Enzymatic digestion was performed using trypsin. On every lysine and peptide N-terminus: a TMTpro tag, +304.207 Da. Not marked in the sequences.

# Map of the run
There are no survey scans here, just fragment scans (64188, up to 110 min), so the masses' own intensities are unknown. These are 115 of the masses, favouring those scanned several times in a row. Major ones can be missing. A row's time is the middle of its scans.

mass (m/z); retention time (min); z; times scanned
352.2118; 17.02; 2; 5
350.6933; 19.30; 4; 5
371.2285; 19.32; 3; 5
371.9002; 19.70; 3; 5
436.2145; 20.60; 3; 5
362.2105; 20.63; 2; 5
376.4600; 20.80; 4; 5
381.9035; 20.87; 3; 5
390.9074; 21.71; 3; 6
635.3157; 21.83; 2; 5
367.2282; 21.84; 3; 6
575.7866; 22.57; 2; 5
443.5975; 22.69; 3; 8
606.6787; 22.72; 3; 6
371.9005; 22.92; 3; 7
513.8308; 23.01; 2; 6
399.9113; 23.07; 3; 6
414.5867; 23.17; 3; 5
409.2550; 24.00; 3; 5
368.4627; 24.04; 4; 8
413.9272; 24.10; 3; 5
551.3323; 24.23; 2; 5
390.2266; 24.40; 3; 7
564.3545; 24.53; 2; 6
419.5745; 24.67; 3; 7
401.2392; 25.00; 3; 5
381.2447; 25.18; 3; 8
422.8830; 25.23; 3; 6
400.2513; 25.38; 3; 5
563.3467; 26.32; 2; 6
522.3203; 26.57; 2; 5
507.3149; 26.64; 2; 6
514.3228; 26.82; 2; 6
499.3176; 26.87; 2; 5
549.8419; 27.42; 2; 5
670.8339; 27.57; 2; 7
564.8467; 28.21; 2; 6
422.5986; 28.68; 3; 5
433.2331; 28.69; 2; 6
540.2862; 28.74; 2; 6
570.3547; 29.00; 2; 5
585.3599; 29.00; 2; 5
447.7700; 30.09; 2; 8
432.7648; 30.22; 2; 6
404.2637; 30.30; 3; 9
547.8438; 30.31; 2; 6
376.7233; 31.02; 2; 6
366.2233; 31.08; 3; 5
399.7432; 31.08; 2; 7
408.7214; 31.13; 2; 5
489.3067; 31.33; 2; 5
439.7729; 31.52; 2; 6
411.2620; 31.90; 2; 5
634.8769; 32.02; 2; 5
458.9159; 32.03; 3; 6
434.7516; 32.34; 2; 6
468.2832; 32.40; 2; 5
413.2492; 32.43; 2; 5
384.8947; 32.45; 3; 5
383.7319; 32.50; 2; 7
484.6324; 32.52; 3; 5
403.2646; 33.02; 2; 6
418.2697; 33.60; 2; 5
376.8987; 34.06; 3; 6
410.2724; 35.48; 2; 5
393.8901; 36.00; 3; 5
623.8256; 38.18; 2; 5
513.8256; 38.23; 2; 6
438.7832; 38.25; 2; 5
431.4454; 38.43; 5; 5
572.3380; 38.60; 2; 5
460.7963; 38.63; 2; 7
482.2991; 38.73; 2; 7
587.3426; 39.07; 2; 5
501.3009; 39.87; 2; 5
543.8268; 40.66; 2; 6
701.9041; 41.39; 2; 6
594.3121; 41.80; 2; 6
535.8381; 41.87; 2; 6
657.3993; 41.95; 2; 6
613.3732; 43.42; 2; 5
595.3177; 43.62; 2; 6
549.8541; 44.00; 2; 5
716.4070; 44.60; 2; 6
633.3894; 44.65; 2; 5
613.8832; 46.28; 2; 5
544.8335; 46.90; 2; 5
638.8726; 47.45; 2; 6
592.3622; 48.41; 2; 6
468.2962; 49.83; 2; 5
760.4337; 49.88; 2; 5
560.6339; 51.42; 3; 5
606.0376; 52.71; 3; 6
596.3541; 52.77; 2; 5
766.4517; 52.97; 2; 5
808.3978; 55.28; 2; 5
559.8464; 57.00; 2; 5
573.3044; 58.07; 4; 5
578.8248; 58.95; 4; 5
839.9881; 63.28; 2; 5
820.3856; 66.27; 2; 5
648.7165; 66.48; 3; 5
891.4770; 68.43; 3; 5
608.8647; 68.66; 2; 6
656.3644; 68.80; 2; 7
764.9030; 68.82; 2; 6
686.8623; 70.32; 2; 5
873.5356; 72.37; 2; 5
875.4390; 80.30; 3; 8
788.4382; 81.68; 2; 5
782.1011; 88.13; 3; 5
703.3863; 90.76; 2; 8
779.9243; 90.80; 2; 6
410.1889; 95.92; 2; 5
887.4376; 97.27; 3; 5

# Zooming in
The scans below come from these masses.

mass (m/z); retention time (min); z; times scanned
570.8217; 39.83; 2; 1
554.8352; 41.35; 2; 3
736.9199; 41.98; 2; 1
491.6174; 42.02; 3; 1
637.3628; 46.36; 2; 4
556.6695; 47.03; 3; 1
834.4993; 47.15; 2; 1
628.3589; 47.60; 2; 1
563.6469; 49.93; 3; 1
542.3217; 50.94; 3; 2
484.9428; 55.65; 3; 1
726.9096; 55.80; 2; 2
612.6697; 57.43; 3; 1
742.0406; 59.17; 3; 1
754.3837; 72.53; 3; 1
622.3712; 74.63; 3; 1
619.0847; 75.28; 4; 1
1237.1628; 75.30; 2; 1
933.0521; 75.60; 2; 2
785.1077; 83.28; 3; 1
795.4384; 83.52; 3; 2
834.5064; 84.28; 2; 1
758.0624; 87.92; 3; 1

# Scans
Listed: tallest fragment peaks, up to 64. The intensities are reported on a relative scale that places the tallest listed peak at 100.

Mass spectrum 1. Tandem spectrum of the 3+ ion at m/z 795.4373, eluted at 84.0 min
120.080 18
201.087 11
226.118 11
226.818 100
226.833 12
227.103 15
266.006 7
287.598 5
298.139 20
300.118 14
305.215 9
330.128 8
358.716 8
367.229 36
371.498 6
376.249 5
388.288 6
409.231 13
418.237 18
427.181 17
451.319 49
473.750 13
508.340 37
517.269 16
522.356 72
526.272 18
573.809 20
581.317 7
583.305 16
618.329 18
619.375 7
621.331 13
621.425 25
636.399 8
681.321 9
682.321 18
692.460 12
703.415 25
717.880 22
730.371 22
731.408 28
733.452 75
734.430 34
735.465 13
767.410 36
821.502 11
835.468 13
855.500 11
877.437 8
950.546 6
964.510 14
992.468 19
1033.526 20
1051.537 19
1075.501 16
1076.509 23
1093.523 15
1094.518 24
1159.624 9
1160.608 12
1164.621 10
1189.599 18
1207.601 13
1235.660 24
Peak assignments: 305.215 [cleaved tag], 330.128 [int(AEE)], 451.319 [y1], 522.356 [y2], 621.331 [b3], 621.425 [y3], 692.460 [y4], 734.430 [b4], 821.502 [y5], 835.468 [b5], 950.546 [y6], 964.510 [b6], 1033.526 [b7-H2O], 1051.537 [b7], 1164.621 [b8], 1235.660 [b9]
Putative peptide: QGMITESLAQAEEAVAK
Est. probability: 0.99

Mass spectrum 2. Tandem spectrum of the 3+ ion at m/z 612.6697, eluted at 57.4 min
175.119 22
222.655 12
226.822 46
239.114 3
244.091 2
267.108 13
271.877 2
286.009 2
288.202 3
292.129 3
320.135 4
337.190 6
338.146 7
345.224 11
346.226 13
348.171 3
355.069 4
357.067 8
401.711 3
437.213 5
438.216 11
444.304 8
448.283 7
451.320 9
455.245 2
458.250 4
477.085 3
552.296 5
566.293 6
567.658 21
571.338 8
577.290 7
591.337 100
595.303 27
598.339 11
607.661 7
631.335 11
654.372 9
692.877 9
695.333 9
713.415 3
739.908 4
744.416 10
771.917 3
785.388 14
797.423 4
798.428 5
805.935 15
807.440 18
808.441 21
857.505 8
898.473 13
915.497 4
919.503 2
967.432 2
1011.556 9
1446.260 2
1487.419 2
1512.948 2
Peak assignments: 175.119 [y1], 222.655 [y3 2+], 288.202 [y2], 337.190 [y5 2+], 401.711 [y6 2+], 444.304 [y3], 458.250 [y7 2+], 566.293 [b2], 571.338 [y9 2+], 591.337 [precursor-CH4SO 3+], 631.335 [b3-CH4SO], 692.877 [y11 2+], 695.333 [b3], 744.416 [b4-CH4SO], 785.388 [y6-NH3], 857.505 [b5-CH4SO], 898.473 [y7-NH3], 915.497 [y7], 1011.556 [y8-NH3]
Putative peptide: M[Oxidation]NELLIENDRLR
Est. probability: 0.65
Alternatives: M[Oxidation]NELLLENDRLR 0.35
The sequence fits with Ile and with Leu.

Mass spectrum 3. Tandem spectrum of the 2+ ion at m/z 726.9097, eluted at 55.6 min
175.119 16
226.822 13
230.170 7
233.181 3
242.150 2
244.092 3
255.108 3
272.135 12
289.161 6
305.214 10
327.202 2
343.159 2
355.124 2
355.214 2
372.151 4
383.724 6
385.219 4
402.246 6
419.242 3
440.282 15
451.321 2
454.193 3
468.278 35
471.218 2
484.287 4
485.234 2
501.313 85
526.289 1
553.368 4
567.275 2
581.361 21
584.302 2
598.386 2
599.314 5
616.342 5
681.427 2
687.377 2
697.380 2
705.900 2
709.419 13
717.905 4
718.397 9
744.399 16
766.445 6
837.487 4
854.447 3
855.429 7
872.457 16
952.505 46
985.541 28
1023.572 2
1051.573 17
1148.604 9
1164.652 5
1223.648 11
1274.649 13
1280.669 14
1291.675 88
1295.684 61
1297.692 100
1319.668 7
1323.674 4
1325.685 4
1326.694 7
Peak assignments: 175.119 [y1], 242.150 [int(IQ)], 244.092 [int(GAD)], 272.135 [y2-NH3], 289.161 [y2], 305.214 [cleaved tag], 327.202 [int(VIN)], 343.159 [int(GADV)], 372.151 [int(QGAD)], 385.219 [y3-NH3], 402.246 [y3], 440.282 [a1], 468.278 [b1], 484.287 [y4-NH3], 501.313 [y4], 553.368 [a2], 581.361 [b2], 599.314 [y5-NH3], 616.342 [y5], 681.427 [a3], 687.377 [y6], 709.419 [b3], 717.905 [precursor-H2O 2+], 718.397 [precursor-NH3 2+], 744.399 [y7], 766.445 [b4], 854.447 [y8-H2O], 855.429 [y8-NH3], 872.457 [y8], 952.505 [b6], 985.541 [y9], 1023.572 [a7], 1051.573 [b7], 1164.652 [b8]
Putative peptide: YIQGADVINR
Est. probability: 0.99

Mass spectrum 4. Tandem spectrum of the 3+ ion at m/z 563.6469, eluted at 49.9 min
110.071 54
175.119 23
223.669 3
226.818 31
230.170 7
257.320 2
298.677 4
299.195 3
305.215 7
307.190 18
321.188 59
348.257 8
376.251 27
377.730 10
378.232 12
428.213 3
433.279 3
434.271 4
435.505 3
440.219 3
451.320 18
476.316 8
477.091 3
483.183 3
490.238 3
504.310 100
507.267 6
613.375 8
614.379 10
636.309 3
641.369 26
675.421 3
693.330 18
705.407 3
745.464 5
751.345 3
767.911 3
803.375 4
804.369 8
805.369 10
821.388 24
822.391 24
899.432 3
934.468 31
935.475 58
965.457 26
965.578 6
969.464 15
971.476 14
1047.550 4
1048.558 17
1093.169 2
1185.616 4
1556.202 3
Peak assignments: 110.071 [H immonium], 175.119 [y1], 305.215 [cleaved tag], 321.188 [b3 2+], 348.257 [a1], 376.251 [b1], 377.730 [b4 2+], 378.232 [b4 2+ iso1], 428.213 [int(LQGE)], 434.271 [b5 2+], 476.316 [a2], 490.238 [y4-NH3], 504.310 [b2], 507.267 [y4], 613.375 [a3], 614.379 [a3 iso1], 636.309 [y5], 641.369 [b3], 693.330 [y6], 803.375 [y7-H2O], 804.369 [y7-NH3], 805.369 [y7-NH3 iso1], 821.388 [y7], 822.391 [y7 iso1], 934.468 [y8], 935.475 [y8 iso1], 1047.550 [y9], 1048.558 [y9 iso1]
Putative peptide: AQHILQGEQGFR isolated at M+1
Est. probability: 0.99

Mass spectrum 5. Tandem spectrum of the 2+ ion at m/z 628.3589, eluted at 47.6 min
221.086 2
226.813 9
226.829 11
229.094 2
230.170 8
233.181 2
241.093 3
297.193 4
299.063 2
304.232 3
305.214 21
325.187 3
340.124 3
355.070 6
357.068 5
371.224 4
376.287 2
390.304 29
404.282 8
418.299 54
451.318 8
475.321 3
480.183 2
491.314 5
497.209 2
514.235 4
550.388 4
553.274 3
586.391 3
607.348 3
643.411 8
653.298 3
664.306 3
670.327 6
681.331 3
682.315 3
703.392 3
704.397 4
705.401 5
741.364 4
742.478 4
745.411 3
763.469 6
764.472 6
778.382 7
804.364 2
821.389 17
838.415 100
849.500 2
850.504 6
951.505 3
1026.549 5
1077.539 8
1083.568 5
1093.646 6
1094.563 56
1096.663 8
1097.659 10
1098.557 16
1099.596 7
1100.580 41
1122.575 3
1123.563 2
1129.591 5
Peak assignments: 305.214 [cleaved tag], 325.187 [int(PAGV)], 340.124 [int(GN[Ammonia-loss]GQ)], 390.304 [a1], 418.299 [b1], 497.209 [y5-NH3], 514.235 [y5], 586.391 [b3], 643.411 [b4], 653.298 [y7-NH3], 670.327 [y7], 741.364 [y8], 742.478 [b5], 821.389 [y9-NH3], 838.415 [y9]
Putative peptide: IPAGVGN[Ammonia-loss]GQR
Est. probability: 0.30
Alternatives: IPAGVGNGQ[Ammonia-loss]R 0.15; something unlisted 0.55
Too few site-determining ions to place the modification firmly.

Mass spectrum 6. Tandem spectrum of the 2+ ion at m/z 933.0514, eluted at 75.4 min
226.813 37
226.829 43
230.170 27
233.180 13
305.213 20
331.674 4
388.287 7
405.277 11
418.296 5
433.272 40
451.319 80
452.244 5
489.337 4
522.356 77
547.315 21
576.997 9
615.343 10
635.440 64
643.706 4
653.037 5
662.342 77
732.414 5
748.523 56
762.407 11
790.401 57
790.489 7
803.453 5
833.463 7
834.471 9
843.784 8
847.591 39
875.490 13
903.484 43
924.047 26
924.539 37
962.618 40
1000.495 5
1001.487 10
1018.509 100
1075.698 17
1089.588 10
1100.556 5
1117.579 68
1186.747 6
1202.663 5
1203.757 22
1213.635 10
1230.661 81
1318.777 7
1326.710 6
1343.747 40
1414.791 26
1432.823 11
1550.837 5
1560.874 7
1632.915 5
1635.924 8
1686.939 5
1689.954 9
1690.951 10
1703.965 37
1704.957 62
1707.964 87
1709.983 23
Peak assignments: 305.213 [cleaved tag], 405.277 [a1], 433.272 [b1], 451.319 [y1], 522.356 [y2], 547.315 [b2], 635.440 [y3], 662.342 [b3], 748.523 [y4], 762.407 [a4], 790.401 [b4], 847.591 [y5], 875.490 [a5], 903.484 [b5], 924.047 [precursor-H2O 2+], 924.539 [precursor-NH3 2+], 962.618 [y6], 1000.495 [b6-H2O], 1001.487 [b6-NH3], 1018.509 [b6], 1075.698 [y7], 1089.588 [a7], 1100.556 [b7-NH3], 1117.579 [b7], 1202.663 [a8], 1203.757 [y8], 1213.635 [b8-NH3], 1230.661 [b8], 1318.777 [y9], 1326.710 [b9-NH3], 1343.747 [b9], 1414.791 [b10], 1432.823 [y10]
Putative peptide: QNDQIDVLLAK
Est. probability: 0.99

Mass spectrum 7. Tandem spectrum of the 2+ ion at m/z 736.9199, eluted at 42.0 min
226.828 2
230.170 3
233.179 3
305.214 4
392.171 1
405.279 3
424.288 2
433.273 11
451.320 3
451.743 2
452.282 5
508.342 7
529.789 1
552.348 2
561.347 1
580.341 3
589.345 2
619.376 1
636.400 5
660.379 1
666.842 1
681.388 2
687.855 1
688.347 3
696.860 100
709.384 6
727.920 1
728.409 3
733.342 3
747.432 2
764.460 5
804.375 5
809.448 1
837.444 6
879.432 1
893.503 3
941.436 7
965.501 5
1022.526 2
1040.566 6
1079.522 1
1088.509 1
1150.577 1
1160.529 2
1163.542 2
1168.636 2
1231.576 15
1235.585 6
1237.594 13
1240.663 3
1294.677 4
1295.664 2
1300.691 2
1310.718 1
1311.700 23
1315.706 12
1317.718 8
Peak assignments: 305.214 [cleaved tag], 405.279 [a1], 433.273 [b1], 451.320 [y1], 508.342 [y2], 552.348 [a2], 580.341 [b2], 619.376 [y3-NH3], 636.400 [y3], 681.388 [a3], 709.384 [b3], 727.920 [precursor-H2O 2+], 728.409 [precursor-NH3 2+], 747.432 [y4-NH3], 764.460 [y4], 809.448 [a4], 837.444 [b4], 893.503 [y5], 965.501 [b5], 1022.526 [b6], 1040.566 [y6]
Putative peptide: QFEQQGK
Est. probability: 0.99

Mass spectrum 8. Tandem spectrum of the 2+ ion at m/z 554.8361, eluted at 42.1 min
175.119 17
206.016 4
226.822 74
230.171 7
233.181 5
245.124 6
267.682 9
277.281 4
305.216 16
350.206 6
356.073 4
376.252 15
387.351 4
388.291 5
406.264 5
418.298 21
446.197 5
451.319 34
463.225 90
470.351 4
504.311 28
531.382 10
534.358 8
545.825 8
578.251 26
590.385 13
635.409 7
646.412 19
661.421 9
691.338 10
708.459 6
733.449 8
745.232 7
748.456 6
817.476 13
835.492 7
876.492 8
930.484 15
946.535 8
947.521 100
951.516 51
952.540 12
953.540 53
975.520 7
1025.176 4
Peak assignments: 175.119 [y1], 305.216 [cleaved tag], 406.264 [b1], 590.385 [b3], 661.421 [b4], 748.456 [b5], 817.476 [b6-H2O], 835.492 [b6]
Putative peptide: TALASSVR
Est. probability: 0.90

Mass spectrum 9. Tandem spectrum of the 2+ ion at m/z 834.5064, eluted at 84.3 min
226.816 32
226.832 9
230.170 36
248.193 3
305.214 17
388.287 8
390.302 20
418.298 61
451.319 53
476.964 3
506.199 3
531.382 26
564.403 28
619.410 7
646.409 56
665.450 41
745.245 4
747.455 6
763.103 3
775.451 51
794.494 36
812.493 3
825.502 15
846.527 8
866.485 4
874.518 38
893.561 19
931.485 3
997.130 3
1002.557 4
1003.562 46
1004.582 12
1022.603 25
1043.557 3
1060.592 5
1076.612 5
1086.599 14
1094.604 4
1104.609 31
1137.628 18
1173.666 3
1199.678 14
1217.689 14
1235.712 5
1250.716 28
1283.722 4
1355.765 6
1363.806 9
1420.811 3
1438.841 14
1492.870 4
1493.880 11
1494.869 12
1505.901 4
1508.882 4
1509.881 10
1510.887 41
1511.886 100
Peak assignments: 305.214 [cleaved tag], 390.302 [a1], 418.298 [b1], 451.319 [y1], 531.382 [b2], 564.403 [y2], 646.409 [b3], 665.450 [y3], 747.455 [a4], 775.451 [b4], 794.494 [y4], 825.502 [precursor-H2O 2+], 846.527 [a5], 874.518 [b5], 893.561 [y5], 1003.562 [b6], 1022.603 [y6], 1076.612 [a7], 1086.599 [b7-H2O], 1104.609 [b7], 1137.628 [y7], 1199.678 [b8-H2O], 1217.689 [b8], 1250.716 [y8]
Putative peptide: LLDEVETLK
Est. probability: 0.99

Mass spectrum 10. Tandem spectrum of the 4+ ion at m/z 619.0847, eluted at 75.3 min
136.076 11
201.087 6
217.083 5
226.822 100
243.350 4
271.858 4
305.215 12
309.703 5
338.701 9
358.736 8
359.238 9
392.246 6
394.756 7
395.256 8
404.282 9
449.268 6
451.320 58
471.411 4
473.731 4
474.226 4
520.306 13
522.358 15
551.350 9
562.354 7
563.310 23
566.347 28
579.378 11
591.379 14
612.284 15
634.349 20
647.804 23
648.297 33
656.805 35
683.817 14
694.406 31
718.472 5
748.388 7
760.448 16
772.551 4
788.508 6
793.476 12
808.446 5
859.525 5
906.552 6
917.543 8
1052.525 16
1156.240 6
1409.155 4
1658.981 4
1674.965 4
Peak assignments: 136.076 [Y immonium], 305.215 [cleaved tag], 338.701 [y3-H2O 2+], 392.246 [b1], 449.268 [b2], 451.320 [y1], 563.310 [b3], 566.347 [y2], 634.349 [b4], 694.406 [y3], 748.388 [b5], 793.476 [y4], 906.552 [y5]
Putative peptide: SGNANTDYNAAIALVQDK
Est. probability: 0.99

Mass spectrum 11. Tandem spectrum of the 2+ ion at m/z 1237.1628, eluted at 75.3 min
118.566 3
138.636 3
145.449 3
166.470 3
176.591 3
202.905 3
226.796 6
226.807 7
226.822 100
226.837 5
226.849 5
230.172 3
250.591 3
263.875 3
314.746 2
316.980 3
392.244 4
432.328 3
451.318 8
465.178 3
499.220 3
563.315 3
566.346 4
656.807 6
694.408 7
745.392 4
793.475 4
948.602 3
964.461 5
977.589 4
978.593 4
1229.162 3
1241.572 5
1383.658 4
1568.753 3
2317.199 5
Same neutral mass as scan 10, in a different charge state and at about the same time. The peaks in common include that scan's b1, b3, y1, y2, y3 and y4.
Peak assignments: 392.244 [b1], 451.318 [y1], 563.315 [b3], 566.346 [y2], 694.408 [y3], 793.475 [y4], 964.461 [b7], 977.589 [y6], 978.593 [y6 iso1], 1241.572 [b9], 1383.658 [b11]
Putative peptide: SGNANTDYNAAIALVQDK
Est. probability: 0.99

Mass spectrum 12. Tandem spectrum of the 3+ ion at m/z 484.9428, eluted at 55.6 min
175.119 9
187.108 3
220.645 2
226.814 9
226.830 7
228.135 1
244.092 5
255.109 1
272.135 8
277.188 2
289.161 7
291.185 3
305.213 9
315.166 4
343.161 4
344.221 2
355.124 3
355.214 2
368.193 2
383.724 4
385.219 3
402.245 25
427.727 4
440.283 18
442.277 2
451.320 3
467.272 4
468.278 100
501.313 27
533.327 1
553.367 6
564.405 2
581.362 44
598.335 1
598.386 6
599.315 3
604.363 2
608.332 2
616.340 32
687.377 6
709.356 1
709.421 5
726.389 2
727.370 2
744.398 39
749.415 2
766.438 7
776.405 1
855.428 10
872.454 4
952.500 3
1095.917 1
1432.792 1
Same neutral mass as scan 3, in a different charge state and at about the same time. Shared peaks include that scan's y1, y2, y3, y4, y5, y6, y7 and y8.
Peak assignments: 175.119 [y1], 228.135 [int(IN)], 244.092 [int(GAD)], 272.135 [y2-NH3], 289.161 [y2], 305.213 [cleaved tag], 343.161 [int(GADV)], 385.219 [y3-NH3], 402.245 [y3], 427.727 [y8-H2O 2+], 440.283 [a1], 468.278 [b1], 501.313 [y4], 553.367 [a2], 581.362 [b2], 598.335 [y5-H2O], 599.315 [y5-NH3], 616.340 [y5], 687.377 [y6], 709.421 [b3], 726.389 [y7-H2O], 727.370 [y7-NH3], 744.398 [y7], 749.415 [b4-NH3], 766.438 [b4], 855.428 [y8-NH3], 872.454 [y8], 952.500 [b6]
Putative peptide: YIQGADVINR
Est. probability: 0.99

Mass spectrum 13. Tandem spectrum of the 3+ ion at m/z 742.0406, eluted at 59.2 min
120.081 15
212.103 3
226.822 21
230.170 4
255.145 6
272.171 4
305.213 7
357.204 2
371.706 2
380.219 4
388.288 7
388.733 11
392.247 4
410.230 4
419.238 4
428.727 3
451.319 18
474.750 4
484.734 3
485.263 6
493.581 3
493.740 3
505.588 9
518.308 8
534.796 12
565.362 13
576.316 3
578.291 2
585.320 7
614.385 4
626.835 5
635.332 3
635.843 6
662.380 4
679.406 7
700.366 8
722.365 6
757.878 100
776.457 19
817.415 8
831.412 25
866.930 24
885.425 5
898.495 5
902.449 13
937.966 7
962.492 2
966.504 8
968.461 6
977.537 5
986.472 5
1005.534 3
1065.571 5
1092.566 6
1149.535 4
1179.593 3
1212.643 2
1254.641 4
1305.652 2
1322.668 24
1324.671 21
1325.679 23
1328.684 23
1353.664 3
Peak assignments: 305.213 [cleaved tag], 392.247 [b1], 451.319 [y1], 614.385 [y2], 635.332 [b3], 722.365 [b4], 885.425 [b5], 898.495 [y5-CH4SO], 962.492 [y5], 968.461 [b6-H2O], 986.472 [b6], 1149.535 [b7], 1322.668 [y8-NH3]
Putative peptide: SQDSYTYISM[Oxidation]NYK
Est. probability: 0.90

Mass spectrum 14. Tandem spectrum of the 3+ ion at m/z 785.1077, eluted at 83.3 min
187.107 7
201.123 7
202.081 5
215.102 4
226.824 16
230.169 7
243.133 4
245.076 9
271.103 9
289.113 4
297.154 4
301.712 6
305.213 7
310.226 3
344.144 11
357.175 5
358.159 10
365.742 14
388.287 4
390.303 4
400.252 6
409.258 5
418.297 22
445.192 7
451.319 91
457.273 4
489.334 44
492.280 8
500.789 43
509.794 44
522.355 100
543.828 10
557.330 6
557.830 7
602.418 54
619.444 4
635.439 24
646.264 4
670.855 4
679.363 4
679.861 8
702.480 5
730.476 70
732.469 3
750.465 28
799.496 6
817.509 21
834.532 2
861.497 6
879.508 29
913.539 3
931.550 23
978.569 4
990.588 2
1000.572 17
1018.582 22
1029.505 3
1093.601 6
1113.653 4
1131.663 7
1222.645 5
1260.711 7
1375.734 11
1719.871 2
Peak assignments: 187.107 [int(DV-CO)], 201.123 [int(SL)], 202.081 [int(SN)], 215.102 [int(DV)], 243.133 [int(LE)], 245.076 [int(ED)], 271.103 [int(SNS-H2O)], 289.113 [int(SNS)], 305.213 [cleaved tag], 344.144 [int(EDV)], 358.159 [int(LED)], 390.303 [a1], 418.297 [b1], 445.192 [int(SLED)], 451.319 [y1], 489.334 [b2], 522.355 [y2], 602.418 [b3], 635.439 [y3], 702.480 [a4], 730.476 [b4], 750.465 [y4], 799.496 [b5-H2O], 817.509 [b5], 861.497 [y5-H2O], 879.508 [y5], 913.539 [b6-H2O], 931.550 [b6], 978.569 [y6], 990.588 [a7], 1000.572 [b7-H2O], 1018.582 [b7], 1093.601 [y7], 1113.653 [b8-H2O], 1131.663 [b8], 1222.645 [y8], 1260.711 [b9], 1375.734 [b10]
Putative peptide: LALQSNSLEDVEDLAK
Est. probability: 0.99

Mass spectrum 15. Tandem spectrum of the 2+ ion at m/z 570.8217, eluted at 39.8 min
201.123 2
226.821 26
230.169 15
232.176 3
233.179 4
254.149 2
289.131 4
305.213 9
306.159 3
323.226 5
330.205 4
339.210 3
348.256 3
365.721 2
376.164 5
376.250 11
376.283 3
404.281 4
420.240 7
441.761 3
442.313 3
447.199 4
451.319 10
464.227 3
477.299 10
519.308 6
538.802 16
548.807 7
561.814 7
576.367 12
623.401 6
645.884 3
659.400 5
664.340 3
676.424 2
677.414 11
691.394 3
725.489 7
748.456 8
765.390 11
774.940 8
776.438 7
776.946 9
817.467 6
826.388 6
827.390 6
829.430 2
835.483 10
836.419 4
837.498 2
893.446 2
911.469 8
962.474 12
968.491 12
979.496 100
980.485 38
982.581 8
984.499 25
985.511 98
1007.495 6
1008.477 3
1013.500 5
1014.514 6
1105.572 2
Peak assignments: 289.131 [y2-NH3], 305.213 [cleaved tag], 306.159 [y2], 348.256 [a1], 376.164 [y3-NH3], 376.250 [b1], 447.199 [y4-NH3], 464.227 [y4], 477.299 [b2], 561.814 [precursor-H2O 2+], 576.367 [b3], 659.400 [b4-H2O], 664.340 [y6], 677.414 [b4], 748.456 [b5], 765.390 [y7], 817.467 [b6-H2O], 835.483 [b6]
Putative peptide: ATVTASMR
Est. probability: 0.99

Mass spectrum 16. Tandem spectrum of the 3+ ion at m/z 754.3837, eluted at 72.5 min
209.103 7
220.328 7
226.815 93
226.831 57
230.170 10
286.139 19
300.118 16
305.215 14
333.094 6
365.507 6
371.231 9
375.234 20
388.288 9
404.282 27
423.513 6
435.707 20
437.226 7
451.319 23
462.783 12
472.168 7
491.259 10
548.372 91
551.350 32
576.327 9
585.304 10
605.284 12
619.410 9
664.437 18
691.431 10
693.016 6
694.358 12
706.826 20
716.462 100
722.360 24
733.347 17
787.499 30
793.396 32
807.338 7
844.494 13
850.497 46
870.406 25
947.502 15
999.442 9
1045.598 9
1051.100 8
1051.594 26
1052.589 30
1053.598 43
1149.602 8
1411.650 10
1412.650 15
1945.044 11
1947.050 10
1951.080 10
Peak assignments: 300.118 [int(DPS)], 305.215 [cleaved tag], 375.234 [y3], 404.282 [b1], 435.707 [y7 2+], 551.350 [b2], 605.284 [y5], 664.437 [b3], 733.347 [y6], 850.497 [b5], 870.406 [y7], 999.442 [y8], 1149.602 [b8], 1411.650 [y12], 1412.650 [y12 iso1]
Putative peptide: VFLADPSDLEHQDDLSR
Est. probability: 0.99

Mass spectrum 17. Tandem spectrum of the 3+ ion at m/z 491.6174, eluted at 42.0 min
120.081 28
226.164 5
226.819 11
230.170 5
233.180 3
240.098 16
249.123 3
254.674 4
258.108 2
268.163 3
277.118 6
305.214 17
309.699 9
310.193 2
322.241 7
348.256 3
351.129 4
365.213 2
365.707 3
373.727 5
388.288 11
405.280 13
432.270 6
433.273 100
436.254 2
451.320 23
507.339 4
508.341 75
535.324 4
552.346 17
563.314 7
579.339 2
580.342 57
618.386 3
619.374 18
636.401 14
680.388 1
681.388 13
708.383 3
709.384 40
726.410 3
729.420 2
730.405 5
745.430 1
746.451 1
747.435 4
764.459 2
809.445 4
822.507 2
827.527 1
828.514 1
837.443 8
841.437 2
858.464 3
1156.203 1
The same neutral mass as scan 7, in a different charge state and at about the same time. Recurring here: scan 7's b1, b2, b3, b4, y1, y2, y3 and y4.
Peak assignments: 120.081 [F immonium], 226.164 [y1 2+], 240.098 [int(EQ-H2O)], 249.123 [int(FE-CO)], 254.674 [y2 2+], 258.108 [int(EQ)], 277.118 [int(FE)], 305.214 [cleaved tag], 310.193 [y3-NH3 2+], 405.280 [a1], 433.273 [b1], 451.320 [y1], 508.341 [y2], 552.346 [a2], 563.314 [b2-NH3], 580.342 [b2], 618.386 [y3-H2O], 619.374 [y3-NH3], 636.401 [y3], 681.388 [a3], 709.384 [b3], 746.451 [y4-H2O], 747.435 [y4-NH3], 764.459 [y4], 809.445 [a4], 837.443 [b4]
Putative peptide: QFEQQGK
Est. probability: 0.98

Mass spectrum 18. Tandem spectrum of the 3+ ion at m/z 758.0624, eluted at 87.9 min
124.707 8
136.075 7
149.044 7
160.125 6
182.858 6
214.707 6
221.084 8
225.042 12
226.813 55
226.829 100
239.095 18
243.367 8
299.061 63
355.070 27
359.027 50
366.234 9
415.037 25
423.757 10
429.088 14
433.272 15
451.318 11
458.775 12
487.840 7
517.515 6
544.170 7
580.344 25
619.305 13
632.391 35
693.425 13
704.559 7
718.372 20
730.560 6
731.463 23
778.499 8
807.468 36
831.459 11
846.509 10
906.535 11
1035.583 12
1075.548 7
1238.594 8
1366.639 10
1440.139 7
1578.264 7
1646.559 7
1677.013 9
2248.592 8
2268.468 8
Peak assignments: 136.075 [Y immonium], 433.272 [b1], 580.344 [b2], 619.305 [y5], 693.425 [b3], 718.372 [y6], 807.468 [b4], 831.459 [y7], 906.535 [b5], 1035.583 [b6], 1366.639 [y11]
Putative peptide: QFLNVEYDQLVSEIDR
Est. probability: 0.99

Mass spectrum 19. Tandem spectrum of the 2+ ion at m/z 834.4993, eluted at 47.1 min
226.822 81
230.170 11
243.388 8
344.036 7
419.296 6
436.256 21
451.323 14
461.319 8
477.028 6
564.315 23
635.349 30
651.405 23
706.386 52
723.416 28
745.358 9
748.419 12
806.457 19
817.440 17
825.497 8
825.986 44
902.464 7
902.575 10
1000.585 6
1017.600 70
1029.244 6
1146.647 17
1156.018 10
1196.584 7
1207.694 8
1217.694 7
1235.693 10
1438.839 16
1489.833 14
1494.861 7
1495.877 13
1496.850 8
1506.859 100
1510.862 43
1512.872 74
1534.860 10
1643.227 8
Peak assignments: 451.323 [y1], 461.319 [b1], 651.405 [y3], 748.419 [y4-H2O], 825.497 [precursor-H2O 2+], 825.986 [precursor-NH3 2+], 902.575 [b5], 1000.585 [b6-NH3], 1017.600 [b6], 1146.647 [b7], 1207.694 [y8], 1217.694 [b8]
Putative peptide: RSQILDEAK
Est. probability: 0.95

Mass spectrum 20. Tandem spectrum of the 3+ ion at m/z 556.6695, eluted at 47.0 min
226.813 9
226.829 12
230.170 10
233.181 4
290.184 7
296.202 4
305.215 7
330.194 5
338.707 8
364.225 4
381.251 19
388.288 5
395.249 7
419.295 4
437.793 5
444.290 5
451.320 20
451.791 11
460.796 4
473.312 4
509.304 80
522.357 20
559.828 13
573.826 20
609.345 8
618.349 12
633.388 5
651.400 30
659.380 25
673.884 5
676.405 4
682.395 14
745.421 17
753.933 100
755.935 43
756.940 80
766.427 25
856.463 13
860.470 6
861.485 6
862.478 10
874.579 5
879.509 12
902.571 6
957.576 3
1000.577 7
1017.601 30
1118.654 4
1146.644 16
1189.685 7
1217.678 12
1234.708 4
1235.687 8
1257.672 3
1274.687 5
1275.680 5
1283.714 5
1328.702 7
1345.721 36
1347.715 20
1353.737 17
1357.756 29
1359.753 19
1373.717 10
The same neutral mass as scan 19, in a different charge state and at about the same time. Shared peaks include that scan's b5, b6, b7, b8, y1 and y3.
Peak assignments: 305.215 [cleaved tag], 330.194 [b3-NH3 2+], 338.707 [b3 2+], 395.249 [b4 2+], 451.320 [y1], 451.791 [b5 2+], 509.304 [b6 2+], 522.357 [y2], 573.826 [b7 2+], 609.345 [b8 2+], 633.388 [y3-H2O], 651.400 [y3], 659.380 [b3-NH3], 676.405 [b3], 766.427 [y4], 862.478 [y5-NH3], 874.579 [a5], 879.509 [y5], 902.571 [b5], 1000.577 [b6-NH3], 1017.601 [b6], 1118.654 [a7], 1146.644 [b7], 1189.685 [y8-H2O], 1217.678 [b8]
Putative peptide: RSQILDEAK
Est. probability: 0.99

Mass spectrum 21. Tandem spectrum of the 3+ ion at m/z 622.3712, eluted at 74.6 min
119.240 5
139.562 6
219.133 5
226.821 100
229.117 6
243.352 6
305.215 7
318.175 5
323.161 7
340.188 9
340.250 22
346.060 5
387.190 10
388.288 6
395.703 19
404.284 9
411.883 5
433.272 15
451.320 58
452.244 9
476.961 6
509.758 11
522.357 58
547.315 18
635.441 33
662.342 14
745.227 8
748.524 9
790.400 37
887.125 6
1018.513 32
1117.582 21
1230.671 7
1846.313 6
Same neutral mass as scan 6, at another charge. Shared peaks include that scan's b4, b6, b7, b8, y1, y2, y3 and y4.
Peak assignments: 229.117 [int(ID)], 305.215 [cleaved tag], 433.272 [b1], 451.320 [y1], 522.357 [y2], 547.315 [b2], 635.441 [y3], 662.342 [b3], 748.524 [y4], 790.400 [b4], 1018.513 [b6], 1117.582 [b7], 1230.671 [b8]
Putative peptide: QNDQIDVLLAK
Est. probability: 0.99

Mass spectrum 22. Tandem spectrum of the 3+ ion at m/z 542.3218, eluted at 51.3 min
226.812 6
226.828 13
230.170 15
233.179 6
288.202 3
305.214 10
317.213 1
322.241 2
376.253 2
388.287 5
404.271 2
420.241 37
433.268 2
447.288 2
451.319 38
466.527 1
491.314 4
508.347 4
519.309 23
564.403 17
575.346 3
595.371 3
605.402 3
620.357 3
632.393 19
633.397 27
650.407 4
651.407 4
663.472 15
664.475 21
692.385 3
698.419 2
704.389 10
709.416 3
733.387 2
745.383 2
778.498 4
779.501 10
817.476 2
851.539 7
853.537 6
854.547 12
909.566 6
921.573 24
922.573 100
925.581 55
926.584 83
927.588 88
Peak assignments: 305.214 [cleaved tag], 376.253 [b1], 447.288 [b2], 451.319 [y1], 491.314 [y2-NH3], 508.347 [y2], 575.346 [b3], 595.371 [y3], 692.385 [y4-NH3], 704.389 [b4], 709.416 [y4], 817.476 [b5], 921.573 [y6]
Putative peptide: AAQEIVNSGK
Est. probability: 0.90

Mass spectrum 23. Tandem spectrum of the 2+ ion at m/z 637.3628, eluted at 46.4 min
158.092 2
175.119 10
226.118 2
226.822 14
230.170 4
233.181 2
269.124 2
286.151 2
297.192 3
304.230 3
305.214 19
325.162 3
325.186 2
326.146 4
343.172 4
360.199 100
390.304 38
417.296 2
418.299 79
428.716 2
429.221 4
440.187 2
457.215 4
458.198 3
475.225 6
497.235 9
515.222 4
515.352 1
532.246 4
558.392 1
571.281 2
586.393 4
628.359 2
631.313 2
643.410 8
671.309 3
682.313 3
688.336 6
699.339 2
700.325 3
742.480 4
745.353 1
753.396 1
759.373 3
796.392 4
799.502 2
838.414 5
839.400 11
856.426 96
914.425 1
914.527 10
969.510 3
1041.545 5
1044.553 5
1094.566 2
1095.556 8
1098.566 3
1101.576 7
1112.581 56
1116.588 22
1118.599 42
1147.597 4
Peak assignments: 158.092 [y1-NH3], 175.119 [y1], 226.118 [int(PAG)], 286.151 [y2-NH3], 305.214 [cleaved tag], 325.186 [int(PAGV)], 343.172 [y3-NH3], 360.199 [y3], 390.304 [a1], 418.299 [b1], 428.716 [y9 2+], 457.215 [y4-H2O], 458.198 [y4-NH3], 475.225 [y4], 497.235 [int(PAGVGN[Deamidated])], 515.222 [y5-NH3], 515.352 [b2], 532.246 [y5], 558.392 [a3], 586.393 [b3], 628.359 [precursor-H2O 2+], 631.313 [y6], 643.410 [b4], 671.309 [y7-NH3], 688.336 [y7], 742.480 [b5], 759.373 [y8], 799.502 [b6], 839.400 [y9-NH3], 856.426 [y9], 914.527 [b7]
Putative peptide: IPAGVGN[Deamidated]GQR
Est. probability: 0.99

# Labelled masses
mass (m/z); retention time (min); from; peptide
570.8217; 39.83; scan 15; ATVTASMR
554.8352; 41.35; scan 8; TALASSVR
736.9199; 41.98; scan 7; QFEQQGK
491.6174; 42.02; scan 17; QFEQQGK
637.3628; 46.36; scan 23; IPAGVGN[Deamidated]GQR
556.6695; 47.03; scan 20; RSQILDEAK
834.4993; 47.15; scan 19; RSQILDEAK
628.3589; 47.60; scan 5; IPAGVGN[Ammonia-loss]GQR (only a guess)
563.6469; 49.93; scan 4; AQHILQGEQGFR isolated at M+1
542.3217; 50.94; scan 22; AAQEIVNSGK
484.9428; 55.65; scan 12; YIQGADVINR
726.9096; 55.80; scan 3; YIQGADVINR
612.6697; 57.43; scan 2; M[Oxidation]NELLIENDRLR (I or L uncertain)
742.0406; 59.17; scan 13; SQDSYTYISM[Oxidation]NYK
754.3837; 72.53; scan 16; VFLADPSDLEHQDDLSR
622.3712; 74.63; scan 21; QNDQIDVLLAK
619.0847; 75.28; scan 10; SGNANTDYNAAIALVQDK
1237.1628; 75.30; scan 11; SGNANTDYNAAIALVQDK
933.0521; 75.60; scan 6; QNDQIDVLLAK
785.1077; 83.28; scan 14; LALQSNSLEDVEDLAK
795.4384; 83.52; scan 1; QGMITESLAQAEEAVAK
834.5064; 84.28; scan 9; LLDEVETLK
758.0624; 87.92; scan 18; QFLNVEYDQLVSEIDR